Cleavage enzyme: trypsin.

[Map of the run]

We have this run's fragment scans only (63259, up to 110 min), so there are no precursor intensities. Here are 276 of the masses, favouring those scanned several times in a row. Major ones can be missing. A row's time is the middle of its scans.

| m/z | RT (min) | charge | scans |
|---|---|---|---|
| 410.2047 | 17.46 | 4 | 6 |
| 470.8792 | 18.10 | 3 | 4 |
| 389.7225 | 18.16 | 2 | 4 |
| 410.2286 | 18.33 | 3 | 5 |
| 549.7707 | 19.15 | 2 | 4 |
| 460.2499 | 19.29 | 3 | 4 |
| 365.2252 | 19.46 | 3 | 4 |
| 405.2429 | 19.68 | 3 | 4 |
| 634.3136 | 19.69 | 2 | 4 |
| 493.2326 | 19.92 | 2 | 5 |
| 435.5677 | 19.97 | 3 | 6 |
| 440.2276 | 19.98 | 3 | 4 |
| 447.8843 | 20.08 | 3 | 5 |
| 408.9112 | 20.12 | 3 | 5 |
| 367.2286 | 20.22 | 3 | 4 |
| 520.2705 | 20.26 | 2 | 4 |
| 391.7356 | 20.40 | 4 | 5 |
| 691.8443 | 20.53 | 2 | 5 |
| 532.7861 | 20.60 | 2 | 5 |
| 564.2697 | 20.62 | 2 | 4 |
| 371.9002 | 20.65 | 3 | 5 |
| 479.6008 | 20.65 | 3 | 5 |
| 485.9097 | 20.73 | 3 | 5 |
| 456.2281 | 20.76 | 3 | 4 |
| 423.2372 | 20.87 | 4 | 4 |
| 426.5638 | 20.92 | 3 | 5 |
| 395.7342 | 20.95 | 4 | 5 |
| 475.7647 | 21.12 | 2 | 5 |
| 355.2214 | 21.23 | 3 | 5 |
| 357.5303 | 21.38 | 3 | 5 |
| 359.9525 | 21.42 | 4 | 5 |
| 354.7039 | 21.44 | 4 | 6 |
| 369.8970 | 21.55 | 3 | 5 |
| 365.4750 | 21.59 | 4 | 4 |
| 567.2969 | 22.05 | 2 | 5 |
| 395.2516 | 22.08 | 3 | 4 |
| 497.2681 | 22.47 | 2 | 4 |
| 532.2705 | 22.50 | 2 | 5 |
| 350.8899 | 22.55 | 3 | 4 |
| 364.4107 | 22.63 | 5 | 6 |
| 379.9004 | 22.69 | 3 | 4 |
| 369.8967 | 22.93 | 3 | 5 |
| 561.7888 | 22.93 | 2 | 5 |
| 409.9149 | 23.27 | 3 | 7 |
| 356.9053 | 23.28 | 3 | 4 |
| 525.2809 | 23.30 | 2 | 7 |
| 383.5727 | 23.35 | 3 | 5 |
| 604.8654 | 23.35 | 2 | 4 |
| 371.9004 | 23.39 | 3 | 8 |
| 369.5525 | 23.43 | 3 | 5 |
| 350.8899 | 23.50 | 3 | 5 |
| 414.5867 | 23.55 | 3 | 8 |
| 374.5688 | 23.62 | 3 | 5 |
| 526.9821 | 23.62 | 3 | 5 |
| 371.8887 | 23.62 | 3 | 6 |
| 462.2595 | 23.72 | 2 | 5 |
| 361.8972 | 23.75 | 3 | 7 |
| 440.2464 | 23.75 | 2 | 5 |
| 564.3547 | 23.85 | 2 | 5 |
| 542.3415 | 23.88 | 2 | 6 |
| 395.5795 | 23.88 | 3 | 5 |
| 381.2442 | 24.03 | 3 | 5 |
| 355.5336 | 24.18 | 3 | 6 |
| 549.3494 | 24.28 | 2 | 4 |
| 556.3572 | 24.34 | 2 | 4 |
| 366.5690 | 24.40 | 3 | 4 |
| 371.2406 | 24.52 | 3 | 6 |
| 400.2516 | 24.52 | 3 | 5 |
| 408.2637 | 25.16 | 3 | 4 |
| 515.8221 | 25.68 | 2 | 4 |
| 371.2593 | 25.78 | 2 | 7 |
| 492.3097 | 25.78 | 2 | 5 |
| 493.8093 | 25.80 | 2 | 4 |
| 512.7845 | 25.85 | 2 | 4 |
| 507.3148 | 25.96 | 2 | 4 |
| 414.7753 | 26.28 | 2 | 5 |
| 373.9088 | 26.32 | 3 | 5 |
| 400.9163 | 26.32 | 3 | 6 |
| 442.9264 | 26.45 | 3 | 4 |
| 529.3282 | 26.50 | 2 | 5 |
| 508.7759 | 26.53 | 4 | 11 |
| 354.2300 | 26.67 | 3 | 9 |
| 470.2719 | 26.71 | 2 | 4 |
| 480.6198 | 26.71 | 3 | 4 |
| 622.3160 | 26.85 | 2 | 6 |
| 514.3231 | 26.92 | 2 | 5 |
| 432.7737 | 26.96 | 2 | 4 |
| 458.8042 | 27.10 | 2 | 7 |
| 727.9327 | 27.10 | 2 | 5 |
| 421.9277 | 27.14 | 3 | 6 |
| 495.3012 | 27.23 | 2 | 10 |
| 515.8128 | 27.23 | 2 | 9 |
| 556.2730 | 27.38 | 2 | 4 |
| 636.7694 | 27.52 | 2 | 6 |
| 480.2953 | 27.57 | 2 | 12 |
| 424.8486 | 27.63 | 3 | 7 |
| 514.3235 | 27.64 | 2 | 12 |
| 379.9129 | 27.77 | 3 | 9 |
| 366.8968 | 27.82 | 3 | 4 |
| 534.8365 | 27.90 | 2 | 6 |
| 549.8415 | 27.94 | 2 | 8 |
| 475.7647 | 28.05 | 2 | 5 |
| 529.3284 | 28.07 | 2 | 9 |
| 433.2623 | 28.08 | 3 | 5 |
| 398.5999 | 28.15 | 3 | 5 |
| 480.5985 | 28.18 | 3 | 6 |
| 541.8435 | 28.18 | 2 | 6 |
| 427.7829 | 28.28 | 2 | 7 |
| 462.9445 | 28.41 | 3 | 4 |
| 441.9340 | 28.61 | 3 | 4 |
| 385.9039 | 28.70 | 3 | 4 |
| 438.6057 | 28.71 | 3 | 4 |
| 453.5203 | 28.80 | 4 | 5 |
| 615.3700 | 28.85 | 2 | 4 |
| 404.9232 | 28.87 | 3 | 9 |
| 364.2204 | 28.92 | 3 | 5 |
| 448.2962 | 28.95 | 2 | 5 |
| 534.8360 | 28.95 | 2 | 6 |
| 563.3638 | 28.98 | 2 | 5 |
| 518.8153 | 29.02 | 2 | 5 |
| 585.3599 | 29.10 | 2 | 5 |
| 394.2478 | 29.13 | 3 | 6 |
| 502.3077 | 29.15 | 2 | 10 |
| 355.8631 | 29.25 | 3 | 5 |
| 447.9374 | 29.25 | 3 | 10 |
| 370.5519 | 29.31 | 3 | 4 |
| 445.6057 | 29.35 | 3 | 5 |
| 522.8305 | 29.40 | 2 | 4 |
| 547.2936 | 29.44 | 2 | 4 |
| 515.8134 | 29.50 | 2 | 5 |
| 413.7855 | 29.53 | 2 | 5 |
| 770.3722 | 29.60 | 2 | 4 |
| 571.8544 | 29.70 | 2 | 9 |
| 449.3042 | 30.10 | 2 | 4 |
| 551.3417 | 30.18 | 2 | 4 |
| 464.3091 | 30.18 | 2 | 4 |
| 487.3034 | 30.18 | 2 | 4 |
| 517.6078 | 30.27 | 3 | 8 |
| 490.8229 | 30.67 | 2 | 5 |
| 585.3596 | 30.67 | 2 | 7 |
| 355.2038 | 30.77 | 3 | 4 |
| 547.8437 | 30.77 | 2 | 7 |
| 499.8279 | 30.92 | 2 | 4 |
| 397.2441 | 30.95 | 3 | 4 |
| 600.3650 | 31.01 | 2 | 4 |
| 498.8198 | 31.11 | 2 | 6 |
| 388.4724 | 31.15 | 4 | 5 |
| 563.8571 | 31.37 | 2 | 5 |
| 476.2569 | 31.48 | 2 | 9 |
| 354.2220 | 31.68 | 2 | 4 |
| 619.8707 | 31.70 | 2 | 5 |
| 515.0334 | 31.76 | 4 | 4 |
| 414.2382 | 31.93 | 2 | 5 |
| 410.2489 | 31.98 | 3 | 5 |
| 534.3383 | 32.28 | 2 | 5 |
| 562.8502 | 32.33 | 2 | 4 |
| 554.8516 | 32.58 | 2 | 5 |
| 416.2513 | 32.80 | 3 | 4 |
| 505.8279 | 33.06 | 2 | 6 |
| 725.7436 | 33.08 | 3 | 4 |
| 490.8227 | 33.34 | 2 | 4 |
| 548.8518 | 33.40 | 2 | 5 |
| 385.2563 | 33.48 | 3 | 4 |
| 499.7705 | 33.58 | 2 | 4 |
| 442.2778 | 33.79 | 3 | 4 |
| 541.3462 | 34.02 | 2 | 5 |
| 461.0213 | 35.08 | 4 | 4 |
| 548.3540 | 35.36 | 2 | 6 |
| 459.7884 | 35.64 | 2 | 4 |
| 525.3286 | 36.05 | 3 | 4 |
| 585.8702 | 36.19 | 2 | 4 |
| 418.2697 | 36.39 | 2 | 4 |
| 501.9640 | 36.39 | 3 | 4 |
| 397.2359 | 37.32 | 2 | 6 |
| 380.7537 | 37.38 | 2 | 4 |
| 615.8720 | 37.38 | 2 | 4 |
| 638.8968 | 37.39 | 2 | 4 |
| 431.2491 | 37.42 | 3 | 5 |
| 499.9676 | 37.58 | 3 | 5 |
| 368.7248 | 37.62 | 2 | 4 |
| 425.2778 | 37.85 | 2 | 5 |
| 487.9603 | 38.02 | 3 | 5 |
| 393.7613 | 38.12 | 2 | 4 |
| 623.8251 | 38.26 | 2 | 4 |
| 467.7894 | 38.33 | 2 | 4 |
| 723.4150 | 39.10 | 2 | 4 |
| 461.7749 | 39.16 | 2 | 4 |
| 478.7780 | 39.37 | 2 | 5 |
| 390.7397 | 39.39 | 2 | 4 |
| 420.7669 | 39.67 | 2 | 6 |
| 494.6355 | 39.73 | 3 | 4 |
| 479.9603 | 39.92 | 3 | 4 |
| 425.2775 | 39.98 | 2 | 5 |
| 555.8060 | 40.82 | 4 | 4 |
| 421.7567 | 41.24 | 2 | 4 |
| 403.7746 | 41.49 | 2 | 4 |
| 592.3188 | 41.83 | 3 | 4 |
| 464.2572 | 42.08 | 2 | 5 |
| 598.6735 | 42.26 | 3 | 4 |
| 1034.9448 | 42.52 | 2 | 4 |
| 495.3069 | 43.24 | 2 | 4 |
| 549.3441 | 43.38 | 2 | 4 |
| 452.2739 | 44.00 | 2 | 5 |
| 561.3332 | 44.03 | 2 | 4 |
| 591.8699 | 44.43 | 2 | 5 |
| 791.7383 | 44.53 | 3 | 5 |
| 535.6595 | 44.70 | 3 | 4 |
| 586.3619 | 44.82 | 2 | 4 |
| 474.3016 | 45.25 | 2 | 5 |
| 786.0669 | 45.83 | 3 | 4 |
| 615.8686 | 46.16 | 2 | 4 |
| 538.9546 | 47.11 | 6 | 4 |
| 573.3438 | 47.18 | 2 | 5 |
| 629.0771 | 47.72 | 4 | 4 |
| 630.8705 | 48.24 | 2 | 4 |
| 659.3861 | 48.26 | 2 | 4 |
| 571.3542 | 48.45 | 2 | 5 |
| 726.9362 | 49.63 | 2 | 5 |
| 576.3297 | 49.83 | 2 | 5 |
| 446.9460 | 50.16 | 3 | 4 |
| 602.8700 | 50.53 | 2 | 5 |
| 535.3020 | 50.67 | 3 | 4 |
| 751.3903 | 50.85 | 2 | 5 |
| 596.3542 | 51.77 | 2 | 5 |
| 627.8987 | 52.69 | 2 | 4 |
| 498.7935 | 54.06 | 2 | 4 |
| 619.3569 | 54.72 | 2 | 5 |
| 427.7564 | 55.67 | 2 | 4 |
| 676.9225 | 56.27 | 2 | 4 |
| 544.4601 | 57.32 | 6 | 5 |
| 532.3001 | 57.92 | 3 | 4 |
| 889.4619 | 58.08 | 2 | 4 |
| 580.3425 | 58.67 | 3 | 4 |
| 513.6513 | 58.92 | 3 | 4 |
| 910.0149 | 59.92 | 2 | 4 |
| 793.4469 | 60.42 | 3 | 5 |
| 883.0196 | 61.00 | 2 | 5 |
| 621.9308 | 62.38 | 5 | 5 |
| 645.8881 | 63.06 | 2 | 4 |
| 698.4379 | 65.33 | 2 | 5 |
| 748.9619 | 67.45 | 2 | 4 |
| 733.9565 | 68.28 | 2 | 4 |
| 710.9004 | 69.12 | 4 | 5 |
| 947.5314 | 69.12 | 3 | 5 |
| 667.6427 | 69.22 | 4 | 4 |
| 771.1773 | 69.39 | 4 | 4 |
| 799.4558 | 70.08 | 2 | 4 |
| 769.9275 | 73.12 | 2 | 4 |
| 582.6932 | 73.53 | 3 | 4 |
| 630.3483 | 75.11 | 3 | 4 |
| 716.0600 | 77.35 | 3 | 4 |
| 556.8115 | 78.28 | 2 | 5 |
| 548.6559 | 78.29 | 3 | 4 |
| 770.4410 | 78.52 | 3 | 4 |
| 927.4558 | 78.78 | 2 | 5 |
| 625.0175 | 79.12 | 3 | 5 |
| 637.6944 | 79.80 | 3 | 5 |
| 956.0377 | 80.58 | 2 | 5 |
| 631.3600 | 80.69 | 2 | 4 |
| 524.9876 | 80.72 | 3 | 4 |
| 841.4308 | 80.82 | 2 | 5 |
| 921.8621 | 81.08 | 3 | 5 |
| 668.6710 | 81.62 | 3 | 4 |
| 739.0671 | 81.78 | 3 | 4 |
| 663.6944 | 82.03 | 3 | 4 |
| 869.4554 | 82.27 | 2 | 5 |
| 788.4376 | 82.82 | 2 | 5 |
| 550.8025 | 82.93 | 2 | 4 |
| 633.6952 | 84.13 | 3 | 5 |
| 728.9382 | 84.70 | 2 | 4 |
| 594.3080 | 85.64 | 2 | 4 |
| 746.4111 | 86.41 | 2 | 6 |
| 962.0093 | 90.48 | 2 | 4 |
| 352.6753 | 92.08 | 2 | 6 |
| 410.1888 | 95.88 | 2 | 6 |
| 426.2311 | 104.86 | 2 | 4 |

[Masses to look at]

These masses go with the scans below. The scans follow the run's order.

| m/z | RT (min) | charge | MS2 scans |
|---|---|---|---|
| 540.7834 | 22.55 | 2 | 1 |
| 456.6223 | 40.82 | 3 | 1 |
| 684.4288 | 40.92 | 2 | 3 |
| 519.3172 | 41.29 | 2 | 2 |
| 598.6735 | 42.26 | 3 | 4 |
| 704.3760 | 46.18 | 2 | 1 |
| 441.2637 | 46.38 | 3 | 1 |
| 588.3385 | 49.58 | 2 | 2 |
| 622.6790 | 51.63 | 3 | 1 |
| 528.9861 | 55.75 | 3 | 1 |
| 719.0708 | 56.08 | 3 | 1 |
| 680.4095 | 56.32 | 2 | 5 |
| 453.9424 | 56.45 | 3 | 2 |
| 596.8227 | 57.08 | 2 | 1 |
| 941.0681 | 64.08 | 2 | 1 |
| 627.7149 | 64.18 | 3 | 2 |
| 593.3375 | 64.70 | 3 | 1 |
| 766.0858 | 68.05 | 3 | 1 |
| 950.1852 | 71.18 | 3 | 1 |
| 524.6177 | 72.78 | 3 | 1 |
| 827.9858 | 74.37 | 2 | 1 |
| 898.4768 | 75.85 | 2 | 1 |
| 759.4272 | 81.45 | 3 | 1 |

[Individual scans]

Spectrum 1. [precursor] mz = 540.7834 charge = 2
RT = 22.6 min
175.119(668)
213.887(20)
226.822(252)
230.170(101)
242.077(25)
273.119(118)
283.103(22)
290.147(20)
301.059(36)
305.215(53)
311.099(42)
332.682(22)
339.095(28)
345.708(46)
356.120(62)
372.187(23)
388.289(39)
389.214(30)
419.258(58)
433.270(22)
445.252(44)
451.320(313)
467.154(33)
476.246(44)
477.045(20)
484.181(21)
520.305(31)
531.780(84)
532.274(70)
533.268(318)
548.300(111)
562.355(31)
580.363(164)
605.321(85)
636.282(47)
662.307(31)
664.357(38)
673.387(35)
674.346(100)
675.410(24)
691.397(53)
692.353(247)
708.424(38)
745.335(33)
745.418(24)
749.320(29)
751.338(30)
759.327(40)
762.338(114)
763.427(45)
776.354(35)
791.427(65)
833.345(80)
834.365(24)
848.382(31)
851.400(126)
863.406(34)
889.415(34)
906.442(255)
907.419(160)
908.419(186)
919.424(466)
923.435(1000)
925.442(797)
Candidate peptides: {"[+304.2071]-NEGSVDR": 0.99}
Peak annotations: y1 = 175.119 | y2-NH3 = 273.119 | y2 = 290.147 | whole tag = 305.215 | y3-NH3 = 372.187 | y3 = 389.214 | b1 = 419.258 | y4 = 476.246 | a2 = 520.305 | prec-H2O++ = 531.780 | prec-NH3++ = 532.274 | y5 = 533.268 | b2 = 548.300 | b3 = 605.321 | y6 = 662.307 | a4 = 664.357 | b4-H2O = 674.346 | b4 = 692.353 | a5 = 763.427 | b5 = 791.427 | b6-NH3 = 889.415 | b6 = 906.442

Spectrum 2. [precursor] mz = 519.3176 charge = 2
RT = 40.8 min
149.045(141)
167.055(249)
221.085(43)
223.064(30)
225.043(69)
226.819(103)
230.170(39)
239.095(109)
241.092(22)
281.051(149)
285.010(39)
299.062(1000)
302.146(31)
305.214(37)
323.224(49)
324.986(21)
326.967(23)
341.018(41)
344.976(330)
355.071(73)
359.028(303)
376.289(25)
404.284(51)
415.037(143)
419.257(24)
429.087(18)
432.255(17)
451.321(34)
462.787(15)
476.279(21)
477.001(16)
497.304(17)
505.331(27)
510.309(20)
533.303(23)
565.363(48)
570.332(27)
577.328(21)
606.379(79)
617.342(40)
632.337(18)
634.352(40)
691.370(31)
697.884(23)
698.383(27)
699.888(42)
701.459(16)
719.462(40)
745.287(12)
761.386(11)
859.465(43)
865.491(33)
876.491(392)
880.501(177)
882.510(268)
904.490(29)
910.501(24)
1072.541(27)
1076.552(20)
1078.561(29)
Candidate peptides: {"[+304.2071]-VTTISGR": 0.90}
Peak annotations: y3-NH3 = 302.146 | whole tag = 305.214 | a1 = 376.289 | b1 = 404.284 | y4 = 432.255 | b2 = 505.331 | prec-H2O++ = 510.309 | y5 = 533.303 | b3 = 606.379 | y6 = 634.352 | b4 = 719.462

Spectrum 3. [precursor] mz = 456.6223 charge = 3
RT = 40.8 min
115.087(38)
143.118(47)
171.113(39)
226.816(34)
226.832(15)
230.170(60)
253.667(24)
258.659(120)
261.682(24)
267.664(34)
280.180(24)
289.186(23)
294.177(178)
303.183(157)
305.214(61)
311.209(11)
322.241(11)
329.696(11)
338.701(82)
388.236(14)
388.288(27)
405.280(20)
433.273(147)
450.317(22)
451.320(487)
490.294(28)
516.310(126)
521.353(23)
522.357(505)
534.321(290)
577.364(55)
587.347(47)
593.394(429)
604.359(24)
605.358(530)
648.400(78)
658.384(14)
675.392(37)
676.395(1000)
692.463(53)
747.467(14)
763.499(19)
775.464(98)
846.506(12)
Candidate peptides: {"[+304.2071]-QTAAVAAK[+304.2071]": 0.99}
Peak annotations: int AV-CO = 143.118 | int AV = 171.113 | y2++ = 261.682 | whole tag = 305.214 | a1 = 405.280 | b1 = 433.273 | y1 = 451.320 | b2-H2O = 516.310 | y2 = 522.357 | b2 = 534.321 | a3 = 577.364 | b3-H2O = 587.347 | y3 = 593.394 | b3 = 605.358 | a4 = 648.400 | b4-H2O = 658.384 | b4 = 676.395 | y4 = 692.463 | a5 = 747.467 | y5 = 763.499 | b5 = 775.464 | b6 = 846.506

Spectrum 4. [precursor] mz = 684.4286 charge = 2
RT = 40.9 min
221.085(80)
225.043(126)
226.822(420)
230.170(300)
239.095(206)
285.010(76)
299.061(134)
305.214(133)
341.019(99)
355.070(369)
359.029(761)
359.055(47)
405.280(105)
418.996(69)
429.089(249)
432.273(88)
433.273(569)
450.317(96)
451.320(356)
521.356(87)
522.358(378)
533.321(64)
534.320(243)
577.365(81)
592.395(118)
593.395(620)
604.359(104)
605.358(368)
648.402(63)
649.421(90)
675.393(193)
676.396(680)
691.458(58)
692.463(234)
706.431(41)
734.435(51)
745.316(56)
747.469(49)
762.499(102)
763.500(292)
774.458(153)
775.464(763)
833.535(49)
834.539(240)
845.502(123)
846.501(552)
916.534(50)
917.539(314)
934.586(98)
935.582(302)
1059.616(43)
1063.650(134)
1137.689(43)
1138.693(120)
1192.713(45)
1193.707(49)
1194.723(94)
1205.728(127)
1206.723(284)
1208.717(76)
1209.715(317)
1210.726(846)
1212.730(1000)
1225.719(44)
The same neutral mass as scan 3, in a different charge state and at about the same time. The peaks in common include scan 3's b4, b5, b6, y1, y2, y3, y4 and y5.
Candidate peptides: {"[+304.2071]-QTAAVAAK[+304.2071]": 0.99}
Peak annotations: whole tag = 305.214 | a1 = 405.280 | b1 = 433.273 | y1 = 451.320 | y2 = 522.358 | b2 = 534.320 | a3 = 577.365 | y3 = 593.395 | b3 = 605.358 | a4 = 648.402 | b4 = 676.396 | y4 = 692.463 | a5 = 747.469 | y5 = 763.500 | b5 = 775.464 | y6 = 834.539 | b6 = 846.501 | b7 = 917.539 | y7 = 935.582

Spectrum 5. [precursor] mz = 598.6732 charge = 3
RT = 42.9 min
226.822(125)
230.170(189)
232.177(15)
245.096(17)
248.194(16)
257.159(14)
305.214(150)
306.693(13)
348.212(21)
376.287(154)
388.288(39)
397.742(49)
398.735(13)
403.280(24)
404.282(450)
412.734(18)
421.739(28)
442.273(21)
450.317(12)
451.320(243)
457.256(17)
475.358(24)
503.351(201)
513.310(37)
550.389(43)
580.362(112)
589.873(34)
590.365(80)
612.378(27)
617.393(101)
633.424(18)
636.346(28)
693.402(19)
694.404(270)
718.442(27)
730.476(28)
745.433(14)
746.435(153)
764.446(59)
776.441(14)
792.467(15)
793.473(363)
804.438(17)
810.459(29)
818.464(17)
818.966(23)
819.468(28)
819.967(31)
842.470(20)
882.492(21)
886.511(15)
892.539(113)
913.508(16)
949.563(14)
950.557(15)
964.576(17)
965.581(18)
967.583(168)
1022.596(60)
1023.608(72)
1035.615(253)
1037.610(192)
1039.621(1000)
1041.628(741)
Candidate peptides: {"[+304.2071]-HAVTEASPM[+15.9949]VK[+304.2071]": 0.90}
Peak annotations: b2++ = 257.159 | whole tag = 305.214 | b3++ = 306.693 | b4-H2O++ = 348.212 | y4++ = 397.742 | b5-H2O++ = 412.734 | b5++ = 421.739 | b1 = 442.273 | y1 = 451.320 | b6++ = 457.256 | b2 = 513.310 | y2 = 550.389 | b3 = 612.378 | y3-CH4SO = 633.424 | y4-CH4SO = 730.476 | b5 = 842.470 | b6 = 913.508

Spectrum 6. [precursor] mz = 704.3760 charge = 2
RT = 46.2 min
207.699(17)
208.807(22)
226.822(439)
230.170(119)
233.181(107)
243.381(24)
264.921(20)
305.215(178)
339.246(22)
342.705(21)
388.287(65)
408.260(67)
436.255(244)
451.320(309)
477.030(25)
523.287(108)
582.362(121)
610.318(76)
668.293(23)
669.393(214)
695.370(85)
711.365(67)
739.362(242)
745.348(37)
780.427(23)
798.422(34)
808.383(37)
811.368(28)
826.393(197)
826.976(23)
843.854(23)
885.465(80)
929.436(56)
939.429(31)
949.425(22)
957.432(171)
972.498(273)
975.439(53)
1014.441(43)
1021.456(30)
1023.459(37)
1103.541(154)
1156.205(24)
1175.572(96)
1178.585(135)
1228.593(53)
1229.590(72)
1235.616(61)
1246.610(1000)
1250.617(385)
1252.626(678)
Candidate peptides: {"[+304.2071]-MSSESMK[+304.2071]": 0.99}
Peak annotations: whole tag = 305.215 | a1 = 408.260 | b1 = 436.255 | y1 = 451.320 | b2 = 523.287 | y2 = 582.362 | b3 = 610.318 | y3 = 669.393 | prec-H2O++ = 695.370 | a4 = 711.365 | b4 = 739.362 | y4-H2O = 780.427 | b5-H2O = 808.383 | b5 = 826.393 | y5 = 885.465 | a6 = 929.436 | b6-H2O = 939.429 | b6 = 957.432 | y6 = 972.498

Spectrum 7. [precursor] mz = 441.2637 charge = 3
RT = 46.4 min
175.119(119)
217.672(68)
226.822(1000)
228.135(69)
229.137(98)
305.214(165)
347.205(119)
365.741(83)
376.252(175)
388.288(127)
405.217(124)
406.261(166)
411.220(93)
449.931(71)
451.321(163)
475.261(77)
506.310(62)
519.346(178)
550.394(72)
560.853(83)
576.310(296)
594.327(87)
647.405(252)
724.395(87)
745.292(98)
Candidate peptides: {"[+304.2071]-TIAGVTQATR": 0.99}
Peak annotations: y1 = 175.119 | int AGV = 228.135 | whole tag = 305.214 | y3 = 347.205 | b1 = 406.261 | y4 = 475.261 | b2 = 519.346 | y5 = 576.310 | b4 = 647.405

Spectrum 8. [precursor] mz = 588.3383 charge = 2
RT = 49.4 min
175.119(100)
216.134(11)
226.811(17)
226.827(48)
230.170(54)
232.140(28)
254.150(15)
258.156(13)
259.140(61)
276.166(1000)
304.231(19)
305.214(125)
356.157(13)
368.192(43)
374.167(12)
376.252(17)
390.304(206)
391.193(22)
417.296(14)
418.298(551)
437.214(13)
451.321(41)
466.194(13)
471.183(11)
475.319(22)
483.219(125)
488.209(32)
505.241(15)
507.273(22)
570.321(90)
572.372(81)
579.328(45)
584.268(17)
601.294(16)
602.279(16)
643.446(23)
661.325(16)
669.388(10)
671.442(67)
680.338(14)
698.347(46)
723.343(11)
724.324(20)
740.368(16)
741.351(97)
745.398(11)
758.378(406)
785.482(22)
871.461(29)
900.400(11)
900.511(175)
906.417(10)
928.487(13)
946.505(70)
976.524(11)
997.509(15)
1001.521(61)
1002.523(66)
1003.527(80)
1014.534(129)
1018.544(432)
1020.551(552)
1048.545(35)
Candidate peptides: {"[+304.2071]-LPGVNDTR": 0.99}
Peak annotations: y1 = 175.119 | int PGV = 254.150 | y2-H2O = 258.156 | y2-NH3 = 259.140 | y2 = 276.166 | whole tag = 305.214 | int PGVN = 368.192 | y3-NH3 = 374.167 | a1 = 390.304 | y3 = 391.193 | b1 = 418.298 | int PGVND = 483.219 | y4-NH3 = 488.209 | y4 = 505.241 | b3 = 572.372 | prec-H2O++ = 579.328 | int PGVNDT = 584.268 | a4 = 643.446 | y6 = 661.325 | b4 = 671.442 | y7-H2O = 740.368 | y7-NH3 = 741.351 | y7 = 758.378 | b5 = 785.482 | b6 = 900.511

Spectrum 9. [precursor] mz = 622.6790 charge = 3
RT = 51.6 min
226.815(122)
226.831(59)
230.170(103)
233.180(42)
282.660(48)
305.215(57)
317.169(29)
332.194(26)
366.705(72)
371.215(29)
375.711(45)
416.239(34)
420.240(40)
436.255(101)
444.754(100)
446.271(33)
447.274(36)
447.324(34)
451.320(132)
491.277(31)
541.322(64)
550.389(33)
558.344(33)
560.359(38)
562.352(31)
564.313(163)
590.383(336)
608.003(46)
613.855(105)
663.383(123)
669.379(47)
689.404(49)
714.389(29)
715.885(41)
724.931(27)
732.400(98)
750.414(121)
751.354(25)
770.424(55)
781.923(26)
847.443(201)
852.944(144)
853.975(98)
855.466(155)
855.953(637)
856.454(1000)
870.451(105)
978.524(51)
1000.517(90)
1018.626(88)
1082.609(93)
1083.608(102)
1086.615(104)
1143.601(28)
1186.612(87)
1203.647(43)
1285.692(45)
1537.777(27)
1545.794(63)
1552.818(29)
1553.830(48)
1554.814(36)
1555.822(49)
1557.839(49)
Candidate peptides: {"[+304.2071]-MQVSVETTQGLGRR": 0.90}
Peak annotations: whole tag = 305.215 | y3-NH3 = 371.215 | b1 = 436.255 | y8++ = 444.754 | y5-NH3 = 541.322 | y5 = 558.344 | b2 = 564.313 | b3 = 663.383 | y6-NH3 = 669.379 | y13++ = 715.885 | b4-H2O = 732.400 | b4 = 750.414 | y7-NH3 = 770.424 | b6 = 978.524 | y9-NH3 = 1000.517 | y11-NH3 = 1186.612 | y11 = 1203.647 | y12-NH3 = 1285.692

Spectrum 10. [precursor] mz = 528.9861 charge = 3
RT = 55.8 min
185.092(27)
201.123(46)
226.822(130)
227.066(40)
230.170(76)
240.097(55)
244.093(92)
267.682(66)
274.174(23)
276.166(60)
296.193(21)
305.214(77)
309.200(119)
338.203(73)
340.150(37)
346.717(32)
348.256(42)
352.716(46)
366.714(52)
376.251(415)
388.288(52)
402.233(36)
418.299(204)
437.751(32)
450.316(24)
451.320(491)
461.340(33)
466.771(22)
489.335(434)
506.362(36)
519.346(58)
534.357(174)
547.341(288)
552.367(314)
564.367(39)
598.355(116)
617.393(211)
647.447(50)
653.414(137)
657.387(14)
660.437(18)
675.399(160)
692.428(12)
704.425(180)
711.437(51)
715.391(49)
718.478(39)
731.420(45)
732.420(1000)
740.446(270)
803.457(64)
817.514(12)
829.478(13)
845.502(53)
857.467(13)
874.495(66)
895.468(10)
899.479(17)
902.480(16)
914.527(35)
Candidate peptides: {"[+304.2071]-AIQDISTTK[+304.2071]": 0.99}
Peak annotations: int IS = 201.123 | int QD = 244.093 | y2-H2O++ = 267.682 | whole tag = 305.214 | a1 = 348.256 | b1 = 376.251 | y1 = 451.320 | a2 = 461.340 | b2 = 489.335 | y2-H2O = 534.357 | y2 = 552.367 | b3 = 617.393 | y3 = 653.414 | a4 = 704.425 | b4-NH3 = 715.391 | b4 = 732.420 | y4 = 740.446 | a5 = 817.514 | b5 = 845.502 | b6-H2O = 914.527

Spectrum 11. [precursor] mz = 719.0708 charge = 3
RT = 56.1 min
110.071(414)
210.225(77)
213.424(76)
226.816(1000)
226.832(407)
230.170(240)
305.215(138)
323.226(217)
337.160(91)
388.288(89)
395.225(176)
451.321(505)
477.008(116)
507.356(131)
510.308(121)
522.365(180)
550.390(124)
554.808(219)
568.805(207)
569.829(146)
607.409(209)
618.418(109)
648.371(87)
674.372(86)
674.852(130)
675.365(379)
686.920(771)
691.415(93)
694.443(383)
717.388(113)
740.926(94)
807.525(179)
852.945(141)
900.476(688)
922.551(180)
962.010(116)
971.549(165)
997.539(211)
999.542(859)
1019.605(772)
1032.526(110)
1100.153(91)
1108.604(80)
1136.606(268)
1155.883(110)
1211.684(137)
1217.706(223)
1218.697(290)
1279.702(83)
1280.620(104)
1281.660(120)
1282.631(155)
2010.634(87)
Candidate peptides: {"[+304.2071]-Q[-17.0265]ASTPQVHPDLSGVK[+304.2071]": 0.55, "[+304.2071]-QASTPQ[-17.0265]VHPDLSGVK[+304.2071]": 0.15}
Peak annotations for the leading candidate: immonium H = 110.071 | whole tag = 305.215 | y1 = 451.321 | y7++ = 510.308 | y2 = 550.390 | b8++ = 568.805 | y8-H2O++ = 569.829 | y3 = 607.409 | b10++ = 674.852 | b4 = 675.365 | y4 = 694.443 | y11++ = 740.926 | y5 = 807.525 | b14++ = 852.945 | b6 = 900.476 | y6 = 922.551 | a7 = 971.549 | b7 = 999.542 | y7 = 1019.605 | a8 = 1108.604 | b8 = 1136.606

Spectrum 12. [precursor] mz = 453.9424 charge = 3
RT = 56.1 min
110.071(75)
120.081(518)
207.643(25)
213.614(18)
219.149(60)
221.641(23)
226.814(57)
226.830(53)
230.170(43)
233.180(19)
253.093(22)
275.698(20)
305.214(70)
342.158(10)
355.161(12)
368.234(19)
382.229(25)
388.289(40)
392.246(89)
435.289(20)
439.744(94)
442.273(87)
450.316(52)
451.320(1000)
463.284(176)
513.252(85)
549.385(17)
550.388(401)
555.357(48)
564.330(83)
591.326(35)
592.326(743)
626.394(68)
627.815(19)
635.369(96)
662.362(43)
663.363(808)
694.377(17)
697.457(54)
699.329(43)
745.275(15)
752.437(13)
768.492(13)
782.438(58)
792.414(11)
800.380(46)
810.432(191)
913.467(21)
Candidate peptides: {"[+304.2071]-SAEAFVK[+304.2071]": 0.99}
Peak annotations: immonium F = 120.081 | y2++ = 275.698 | whole tag = 305.214 | b1 = 392.246 | a2 = 435.289 | y1 = 451.320 | b2 = 463.284 | y2 = 550.388 | a3 = 564.330 | b3 = 592.326 | a4 = 635.369 | b4 = 663.363 | y3 = 697.457 | y4 = 768.492 | a5 = 782.438 | b5-H2O = 792.414 | b5 = 810.432
Probable second peptide in the scan: [+304.2071]-HIAHDFNDPLTWSHNR (5+, m/z 453.63): y4 = 513.252 | b2 = 555.357 | b3 = 626.394 | y5 = 699.329 | y6 = 800.380 | y7 = 913.467

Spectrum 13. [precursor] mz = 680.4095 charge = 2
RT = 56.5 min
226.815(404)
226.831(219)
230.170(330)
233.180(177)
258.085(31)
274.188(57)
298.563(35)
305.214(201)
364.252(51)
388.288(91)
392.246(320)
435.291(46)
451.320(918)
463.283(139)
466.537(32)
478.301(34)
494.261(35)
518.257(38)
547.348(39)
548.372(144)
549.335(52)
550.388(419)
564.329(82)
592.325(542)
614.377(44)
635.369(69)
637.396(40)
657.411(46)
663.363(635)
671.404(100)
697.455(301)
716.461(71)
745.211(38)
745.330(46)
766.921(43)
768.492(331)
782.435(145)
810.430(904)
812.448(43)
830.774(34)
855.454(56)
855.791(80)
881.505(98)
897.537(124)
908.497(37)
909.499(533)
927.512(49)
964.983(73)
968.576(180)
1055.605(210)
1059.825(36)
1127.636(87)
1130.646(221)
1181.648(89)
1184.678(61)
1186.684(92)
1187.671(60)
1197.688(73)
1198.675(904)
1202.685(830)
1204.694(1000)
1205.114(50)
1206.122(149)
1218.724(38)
The same neutral mass as scan 12, in a different charge state and at about the same time. Shared peaks include scan 12's b2, b3, b4, b5, y1, y2, y3 and y4.
Candidate peptides: {"[+304.2071]-SAEAFVK[+304.2071]": 0.99}
Peak annotations: whole tag = 305.214 | a1 = 364.252 | b1 = 392.246 | a2 = 435.291 | y1 = 451.320 | b2 = 463.283 | y2 = 550.388 | a3 = 564.329 | b3 = 592.325 | a4 = 635.369 | b4 = 663.363 | prec-H2O++ = 671.404 | y3 = 697.455 | y4 = 768.492 | a5 = 782.435 | b5 = 810.430 | a6 = 881.505 | y5 = 897.537 | b6 = 909.499 | y6 = 968.576

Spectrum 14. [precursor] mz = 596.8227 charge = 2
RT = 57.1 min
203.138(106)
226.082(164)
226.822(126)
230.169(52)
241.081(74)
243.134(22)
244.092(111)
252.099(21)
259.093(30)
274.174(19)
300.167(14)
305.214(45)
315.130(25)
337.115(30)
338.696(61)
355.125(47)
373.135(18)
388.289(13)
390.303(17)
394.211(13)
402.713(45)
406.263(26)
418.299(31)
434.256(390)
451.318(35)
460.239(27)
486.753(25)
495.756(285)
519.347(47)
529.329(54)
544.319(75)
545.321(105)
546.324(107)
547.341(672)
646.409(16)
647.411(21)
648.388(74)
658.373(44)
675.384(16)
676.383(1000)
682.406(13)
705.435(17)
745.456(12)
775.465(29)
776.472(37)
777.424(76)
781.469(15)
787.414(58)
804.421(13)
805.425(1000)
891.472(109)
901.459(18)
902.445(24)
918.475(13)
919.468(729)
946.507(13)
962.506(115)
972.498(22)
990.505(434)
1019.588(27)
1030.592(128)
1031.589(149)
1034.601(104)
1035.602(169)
Candidate peptides: {"[+304.2071]-ELEENAIA": 0.99}
Peak annotations: y2 = 203.138 | int EN-H2O = 226.082 | int EE-H2O = 241.081 | int LE = 243.134 | int EN = 244.092 | int EE = 259.093 | y3 = 274.174 | whole tag = 305.214 | int ENA = 315.130 | int EEN-H2O = 355.125 | int EEN = 373.135 | a1 = 406.263 | b1 = 434.256 | a2 = 519.347 | b2-H2O = 529.329 | b2 = 547.341 | a3 = 648.388 | b3-H2O = 658.373 | b3 = 676.383 | b4-H2O = 787.414 | b4 = 805.425 | a5 = 891.472 | b5-H2O = 901.459 | b5-NH3 = 902.445 | b5 = 919.468 | a6 = 962.506 | b6-H2O = 972.498 | b6 = 990.505

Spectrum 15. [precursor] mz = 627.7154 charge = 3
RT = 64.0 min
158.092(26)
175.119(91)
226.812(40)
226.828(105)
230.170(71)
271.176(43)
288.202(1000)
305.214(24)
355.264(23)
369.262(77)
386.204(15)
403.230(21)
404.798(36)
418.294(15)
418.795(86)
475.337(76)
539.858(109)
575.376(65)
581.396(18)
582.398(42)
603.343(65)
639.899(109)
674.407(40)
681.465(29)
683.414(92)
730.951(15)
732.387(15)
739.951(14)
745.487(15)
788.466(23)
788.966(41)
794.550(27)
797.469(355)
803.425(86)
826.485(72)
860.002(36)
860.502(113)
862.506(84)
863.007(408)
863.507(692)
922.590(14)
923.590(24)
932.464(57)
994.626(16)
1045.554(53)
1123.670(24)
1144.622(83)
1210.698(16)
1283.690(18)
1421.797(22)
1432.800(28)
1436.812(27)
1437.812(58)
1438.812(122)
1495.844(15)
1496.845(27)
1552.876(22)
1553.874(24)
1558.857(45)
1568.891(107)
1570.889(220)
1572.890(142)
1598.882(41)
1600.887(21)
Candidate peptides: {"[+304.2071]-K[+304.2071]VIEAESLDLR": 0.99}
Peak annotations: y1-NH3 = 158.092 | y1 = 175.119 | y2-NH3 = 271.176 | y2 = 288.202 | whole tag = 305.214 | b1++ = 369.262 | y3-NH3 = 386.204 | y3 = 403.230 | b2++ = 418.795 | b3++ = 475.337 | b4++ = 539.858 | b5++ = 575.376 | y5 = 603.343 | b6++ = 639.899 | b7-H2O++ = 674.407 | b7++ = 683.414 | b8-H2O++ = 730.951 | y6 = 732.387 | b8++ = 739.951 | b9-H2O++ = 788.466 | b9-H2O++ 13C = 788.966 | b9++ = 797.469 | y7 = 803.425 | y8 = 932.464 | y9 = 1045.554 | y10 = 1144.622

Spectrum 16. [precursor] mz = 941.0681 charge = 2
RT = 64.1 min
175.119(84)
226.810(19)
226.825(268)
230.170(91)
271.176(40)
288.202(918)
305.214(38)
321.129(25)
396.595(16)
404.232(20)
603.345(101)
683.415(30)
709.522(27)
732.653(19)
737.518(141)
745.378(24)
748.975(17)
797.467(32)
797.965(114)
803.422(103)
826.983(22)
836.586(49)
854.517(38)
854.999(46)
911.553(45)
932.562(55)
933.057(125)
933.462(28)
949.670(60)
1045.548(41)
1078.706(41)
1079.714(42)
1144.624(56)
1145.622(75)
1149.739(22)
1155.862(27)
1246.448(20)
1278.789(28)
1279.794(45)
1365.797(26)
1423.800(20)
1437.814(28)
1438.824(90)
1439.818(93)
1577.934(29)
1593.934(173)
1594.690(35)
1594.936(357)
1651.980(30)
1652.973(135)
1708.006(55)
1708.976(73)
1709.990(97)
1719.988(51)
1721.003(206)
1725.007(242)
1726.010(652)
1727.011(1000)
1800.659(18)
The same neutral mass as scan 15, at another charge and at about the same time. The peaks in common include that scan's b7++, b9++, y1, y2, y5, y7, y9 and y10.
Candidate peptides: {"[+304.2071]-K[+304.2071]VIEAESLDLR": 0.99}
Peak annotations: y1 = 175.119 | y2-NH3 = 271.176 | y2 = 288.202 | whole tag = 305.214 | y5 = 603.345 | b7++ = 683.415 | a1 = 709.522 | b1 = 737.518 | b9++ = 797.467 | y7 = 803.422 | b2 = 836.586 | prec-NH3++ = 932.562 | b3 = 949.670 | y9 = 1045.548 | b4 = 1078.706 | b4 13C = 1079.714 | y10 = 1144.624 | y10 13C = 1145.622 | b5 = 1149.739 | b6 = 1278.789 | b7 = 1365.797 | b9 = 1593.934

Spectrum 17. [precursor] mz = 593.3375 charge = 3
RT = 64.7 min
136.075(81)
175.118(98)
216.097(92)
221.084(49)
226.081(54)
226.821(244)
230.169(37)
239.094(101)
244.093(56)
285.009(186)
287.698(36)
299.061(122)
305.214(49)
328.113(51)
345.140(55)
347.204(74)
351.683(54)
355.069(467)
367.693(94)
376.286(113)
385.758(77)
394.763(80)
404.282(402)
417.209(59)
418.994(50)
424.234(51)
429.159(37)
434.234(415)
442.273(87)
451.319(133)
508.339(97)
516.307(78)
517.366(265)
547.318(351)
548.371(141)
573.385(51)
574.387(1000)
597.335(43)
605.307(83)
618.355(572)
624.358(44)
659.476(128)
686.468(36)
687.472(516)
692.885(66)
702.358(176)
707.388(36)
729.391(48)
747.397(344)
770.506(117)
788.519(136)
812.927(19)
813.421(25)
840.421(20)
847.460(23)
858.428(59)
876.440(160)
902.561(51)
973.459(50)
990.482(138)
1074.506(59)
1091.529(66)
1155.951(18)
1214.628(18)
Candidate peptides: {"[+304.2071]-VIGITNEEAISTAR": 0.99}
Peak annotations: y1 = 175.118 | int TN = 216.097 | int NE-H2O = 226.081 | int NE = 244.093 | whole tag = 305.214 | int TNE = 345.140 | y3 = 347.204 | a1 = 376.286 | b1 = 404.282 | y4-NH3 = 417.209 | y4 = 434.234 | b2 = 517.366 | y5 = 547.318 | b3 = 574.387 | y6 = 618.355 | a4 = 659.476 | b4 = 687.472 | y7-H2O = 729.391 | y7 = 747.397 | b5-H2O = 770.506 | b5 = 788.519 | y8-H2O = 858.428 | y8 = 876.440 | b6 = 902.561 | y9-NH3 = 973.459 | y9 = 990.482 | y10-NH3 = 1074.506 | y10 = 1091.529

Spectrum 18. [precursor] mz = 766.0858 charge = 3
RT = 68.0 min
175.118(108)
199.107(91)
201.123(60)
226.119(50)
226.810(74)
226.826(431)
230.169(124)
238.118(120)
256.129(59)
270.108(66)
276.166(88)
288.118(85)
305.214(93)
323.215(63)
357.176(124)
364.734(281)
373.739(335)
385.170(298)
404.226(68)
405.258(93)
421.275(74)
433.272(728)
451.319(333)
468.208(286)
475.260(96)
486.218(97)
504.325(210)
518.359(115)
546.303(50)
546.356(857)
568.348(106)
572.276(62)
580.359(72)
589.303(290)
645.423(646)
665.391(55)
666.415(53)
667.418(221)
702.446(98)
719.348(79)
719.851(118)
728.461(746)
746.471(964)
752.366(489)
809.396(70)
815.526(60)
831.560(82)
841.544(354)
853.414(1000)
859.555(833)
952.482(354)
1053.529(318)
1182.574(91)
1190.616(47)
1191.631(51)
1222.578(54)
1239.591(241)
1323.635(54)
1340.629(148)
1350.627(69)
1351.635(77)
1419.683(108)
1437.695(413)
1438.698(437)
Candidate peptides: {"[+304.2071]-QIVTLPTGETVTYNAQTR": 0.99}
Peak annotations: y1 = 175.118 | int PT = 199.107 | int VT = 201.123 | int PTG-H2O = 238.118 | int PTG = 256.129 | int TGE-H2O = 270.108 | y2 = 276.166 | int TGE = 288.118 | whole tag = 305.214 | int PTGE = 385.170 | y3 = 404.226 | b1 = 433.272 | y4 = 475.260 | int PTGET = 486.218 | a2 = 518.359 | b2 = 546.356 | y5-NH3 = 572.276 | y5 = 589.303 | b3 = 645.423 | y13++ = 719.348 | y13++ 13C = 719.851 | b4-H2O = 728.461 | b4 = 746.471 | y6 = 752.366 | a5 = 831.560 | b5-H2O = 841.544 | y7 = 853.414 | b5 = 859.555 | y8 = 952.482 | y9 = 1053.529 | y10 = 1182.574 | y11 = 1239.591 | y12 = 1340.629 | y13-H2O = 1419.683 | y13 = 1437.695 | y13 13C = 1438.698

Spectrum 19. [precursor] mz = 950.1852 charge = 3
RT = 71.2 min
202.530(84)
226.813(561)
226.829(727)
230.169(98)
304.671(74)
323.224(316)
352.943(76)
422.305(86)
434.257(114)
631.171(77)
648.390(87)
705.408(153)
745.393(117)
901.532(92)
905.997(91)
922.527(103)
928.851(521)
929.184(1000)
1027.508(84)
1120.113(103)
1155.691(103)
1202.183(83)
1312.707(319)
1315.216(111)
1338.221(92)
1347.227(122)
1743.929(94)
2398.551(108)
Candidate peptides: no confident match

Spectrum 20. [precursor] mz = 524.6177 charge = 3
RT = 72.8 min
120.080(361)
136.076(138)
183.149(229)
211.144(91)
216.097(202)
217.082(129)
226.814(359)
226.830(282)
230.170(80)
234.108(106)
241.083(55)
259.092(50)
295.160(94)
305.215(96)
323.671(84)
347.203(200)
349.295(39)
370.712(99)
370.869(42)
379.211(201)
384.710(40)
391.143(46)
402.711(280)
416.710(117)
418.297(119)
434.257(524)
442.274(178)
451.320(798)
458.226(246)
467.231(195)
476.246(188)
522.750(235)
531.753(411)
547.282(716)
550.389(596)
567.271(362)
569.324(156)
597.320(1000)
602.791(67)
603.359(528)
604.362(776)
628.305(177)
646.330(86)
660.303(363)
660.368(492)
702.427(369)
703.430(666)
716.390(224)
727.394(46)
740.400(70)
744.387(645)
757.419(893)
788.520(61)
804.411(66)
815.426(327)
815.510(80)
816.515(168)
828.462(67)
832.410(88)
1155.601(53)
Candidate peptides: {"[+304.2071]-EYFAPLAEATR": 0.99}
Peak annotations: immonium F = 120.080 | immonium Y = 136.076 | int PL-CO = 183.149 | int PL = 211.144 | whole tag = 305.215 | y3 = 347.203 | y7++ = 379.211 | b1 = 434.257 | y4 = 476.246 | y5 = 547.282 | a2 = 569.324 | b2 = 597.320 | y6 = 660.368 | a3 = 716.390 | y7-NH3 = 740.400 | b3 = 744.387 | y7 = 757.419 | b4 = 815.426 | y8 = 828.462

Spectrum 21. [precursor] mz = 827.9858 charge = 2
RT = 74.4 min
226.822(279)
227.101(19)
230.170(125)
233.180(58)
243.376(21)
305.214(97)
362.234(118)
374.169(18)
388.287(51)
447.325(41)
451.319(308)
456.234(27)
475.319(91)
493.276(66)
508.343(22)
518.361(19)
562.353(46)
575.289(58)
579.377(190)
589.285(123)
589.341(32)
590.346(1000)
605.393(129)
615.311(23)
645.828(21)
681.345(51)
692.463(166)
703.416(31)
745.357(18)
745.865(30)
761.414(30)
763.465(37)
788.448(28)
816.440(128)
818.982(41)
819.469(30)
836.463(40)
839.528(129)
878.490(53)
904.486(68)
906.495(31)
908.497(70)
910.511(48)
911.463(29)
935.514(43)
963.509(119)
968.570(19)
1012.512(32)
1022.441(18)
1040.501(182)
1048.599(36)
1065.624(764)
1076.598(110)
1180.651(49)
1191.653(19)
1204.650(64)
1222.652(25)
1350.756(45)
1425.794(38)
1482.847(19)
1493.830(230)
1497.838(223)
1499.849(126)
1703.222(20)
Candidate peptides: {"[+304.2071]-GLDPEFLQK[+304.2071]": 0.99}
Peak annotations: int PE = 227.101 | whole tag = 305.214 | b1 = 362.234 | int PEF = 374.169 | a2 = 447.325 | y1 = 451.319 | b2 = 475.319 | a3 = 562.353 | y2 = 579.377 | b3 = 590.346 | int PEFLQ = 615.311 | y3 = 692.463 | a5 = 788.448 | b5 = 816.440 | prec-H2O++ = 818.982 | prec-NH3++ = 819.469 | y4 = 839.528 | a6 = 935.514 | b6 = 963.509 | y5 = 968.570 | y6-NH3 = 1048.599 | y6 = 1065.624 | b7 = 1076.598 | y7 = 1180.651 | b8 = 1204.650

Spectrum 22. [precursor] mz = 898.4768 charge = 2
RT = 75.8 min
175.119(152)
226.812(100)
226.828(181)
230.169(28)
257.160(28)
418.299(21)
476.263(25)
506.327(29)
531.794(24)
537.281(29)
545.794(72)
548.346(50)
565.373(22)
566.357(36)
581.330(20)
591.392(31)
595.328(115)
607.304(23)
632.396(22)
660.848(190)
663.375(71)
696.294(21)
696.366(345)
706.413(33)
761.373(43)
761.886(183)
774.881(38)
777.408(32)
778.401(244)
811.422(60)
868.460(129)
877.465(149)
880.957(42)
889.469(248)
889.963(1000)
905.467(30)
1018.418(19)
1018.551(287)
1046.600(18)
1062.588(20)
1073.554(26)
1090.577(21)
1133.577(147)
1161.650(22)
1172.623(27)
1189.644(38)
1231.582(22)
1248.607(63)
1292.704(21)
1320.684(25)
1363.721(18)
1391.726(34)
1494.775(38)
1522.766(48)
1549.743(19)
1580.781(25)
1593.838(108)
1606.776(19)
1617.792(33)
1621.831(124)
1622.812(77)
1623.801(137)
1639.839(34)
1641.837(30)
Candidate peptides: {"[+304.2071]-SRDDLQAVMAMVR": 0.99}
Peak annotations: y1 = 175.119 | y2-NH3 = 257.160 | y4 = 476.263 | b7-NH3++ = 537.281 | b7++ = 545.794 | b2 = 548.346 | b8++ = 595.328 | y5 = 607.304 | b9++ = 660.848 | b3 = 663.375 | b10++ = 696.366 | b4-NH3 = 761.373 | b11++ = 761.886 | y7 = 777.408 | b4 = 778.401 | b12++ = 811.422 | prec-H2O++ = 889.469 | prec-NH3++ = 889.963 | y8 = 905.467 | y9 = 1018.551 | a7 = 1062.588 | b7-NH3 = 1073.554 | b7 = 1090.577 | y10 = 1133.577 | a8 = 1161.650 | b8-NH3 = 1172.623 | b8 = 1189.644 | y11-NH3 = 1231.582 | y11 = 1248.607 | b9 = 1320.684 | a10 = 1363.721 | b10 = 1391.726 | a11 = 1494.775 | b11 = 1522.766 | a12 = 1593.838 | b12 = 1621.831

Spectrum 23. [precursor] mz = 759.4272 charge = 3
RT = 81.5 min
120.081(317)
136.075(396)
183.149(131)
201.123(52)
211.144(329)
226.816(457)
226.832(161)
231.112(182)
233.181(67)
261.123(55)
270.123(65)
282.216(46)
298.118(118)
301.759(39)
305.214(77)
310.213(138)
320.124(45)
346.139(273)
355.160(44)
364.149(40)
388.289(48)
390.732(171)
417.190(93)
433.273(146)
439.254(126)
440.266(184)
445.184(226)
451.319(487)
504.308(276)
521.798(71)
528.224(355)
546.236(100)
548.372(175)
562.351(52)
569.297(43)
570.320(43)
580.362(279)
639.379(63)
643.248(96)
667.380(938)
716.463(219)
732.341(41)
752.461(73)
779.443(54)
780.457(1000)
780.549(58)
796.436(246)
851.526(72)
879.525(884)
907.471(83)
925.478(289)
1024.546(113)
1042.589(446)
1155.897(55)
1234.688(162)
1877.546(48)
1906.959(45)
Candidate peptides: {"[+304.2071]-QAYIVYPLVEESEK[+304.2071]": 0.99}
Peak annotations: immonium Y = 136.075 | int PL-CO = 183.149 | int PL = 211.144 | int YP = 261.123 | whole tag = 305.214 | int PLV = 310.213 | b1 = 433.273 | int PLVE = 439.254 | y1 = 451.319 | b2 = 504.308 | y2-H2O = 562.351 | y2 = 580.362 | a3 = 639.379 | a4 = 752.461 | b4 = 780.457 | y4 = 796.436 | a5 = 851.526 | b5 = 879.525 | y5-H2O = 907.471 | y5 = 925.478 | y6 = 1024.546 | b6 = 1042.589 | y8 = 1234.688

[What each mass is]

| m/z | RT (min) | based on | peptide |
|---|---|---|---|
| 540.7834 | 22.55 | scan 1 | [+304.2071]-NEGSVDR |
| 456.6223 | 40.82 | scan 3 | [+304.2071]-QTAAVAAK[+304.2071] |
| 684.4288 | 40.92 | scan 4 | [+304.2071]-QTAAVAAK[+304.2071] |
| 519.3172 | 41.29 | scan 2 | [+304.2071]-VTTISGR |
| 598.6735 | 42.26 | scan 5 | [+304.2071]-HAVTEASPM[+15.9949]VK[+304.2071] |
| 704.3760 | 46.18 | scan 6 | [+304.2071]-MSSESMK[+304.2071] |
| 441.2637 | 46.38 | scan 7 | [+304.2071]-TIAGVTQATR |
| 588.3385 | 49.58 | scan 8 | [+304.2071]-LPGVNDTR |
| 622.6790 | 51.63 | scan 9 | [+304.2071]-MQVSVETTQGLGRR |
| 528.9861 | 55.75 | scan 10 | [+304.2071]-AIQDISTTK[+304.2071] |
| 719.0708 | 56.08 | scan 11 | [+304.2071]-Q[-17.0265]ASTPQVHPDLSGVK[+304.2071] (uncertain) |
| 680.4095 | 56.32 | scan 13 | [+304.2071]-SAEAFVK[+304.2071] |
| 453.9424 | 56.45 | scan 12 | [+304.2071]-SAEAFVK[+304.2071] |
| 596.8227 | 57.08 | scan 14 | [+304.2071]-ELEENAIA |
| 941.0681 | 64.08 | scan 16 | [+304.2071]-K[+304.2071]VIEAESLDLR |
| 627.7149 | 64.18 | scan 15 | [+304.2071]-K[+304.2071]VIEAESLDLR |
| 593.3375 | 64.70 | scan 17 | [+304.2071]-VIGITNEEAISTAR |
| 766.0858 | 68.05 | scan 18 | [+304.2071]-QIVTLPTGETVTYNAQTR |
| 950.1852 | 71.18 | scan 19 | unlabelled |
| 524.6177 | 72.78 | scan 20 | [+304.2071]-EYFAPLAEATR |
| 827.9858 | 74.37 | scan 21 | [+304.2071]-GLDPEFLQK[+304.2071] |
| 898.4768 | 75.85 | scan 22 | [+304.2071]-SRDDLQAVMAMVR |
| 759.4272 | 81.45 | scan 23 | [+304.2071]-QAYIVYPLVEESEK[+304.2071] |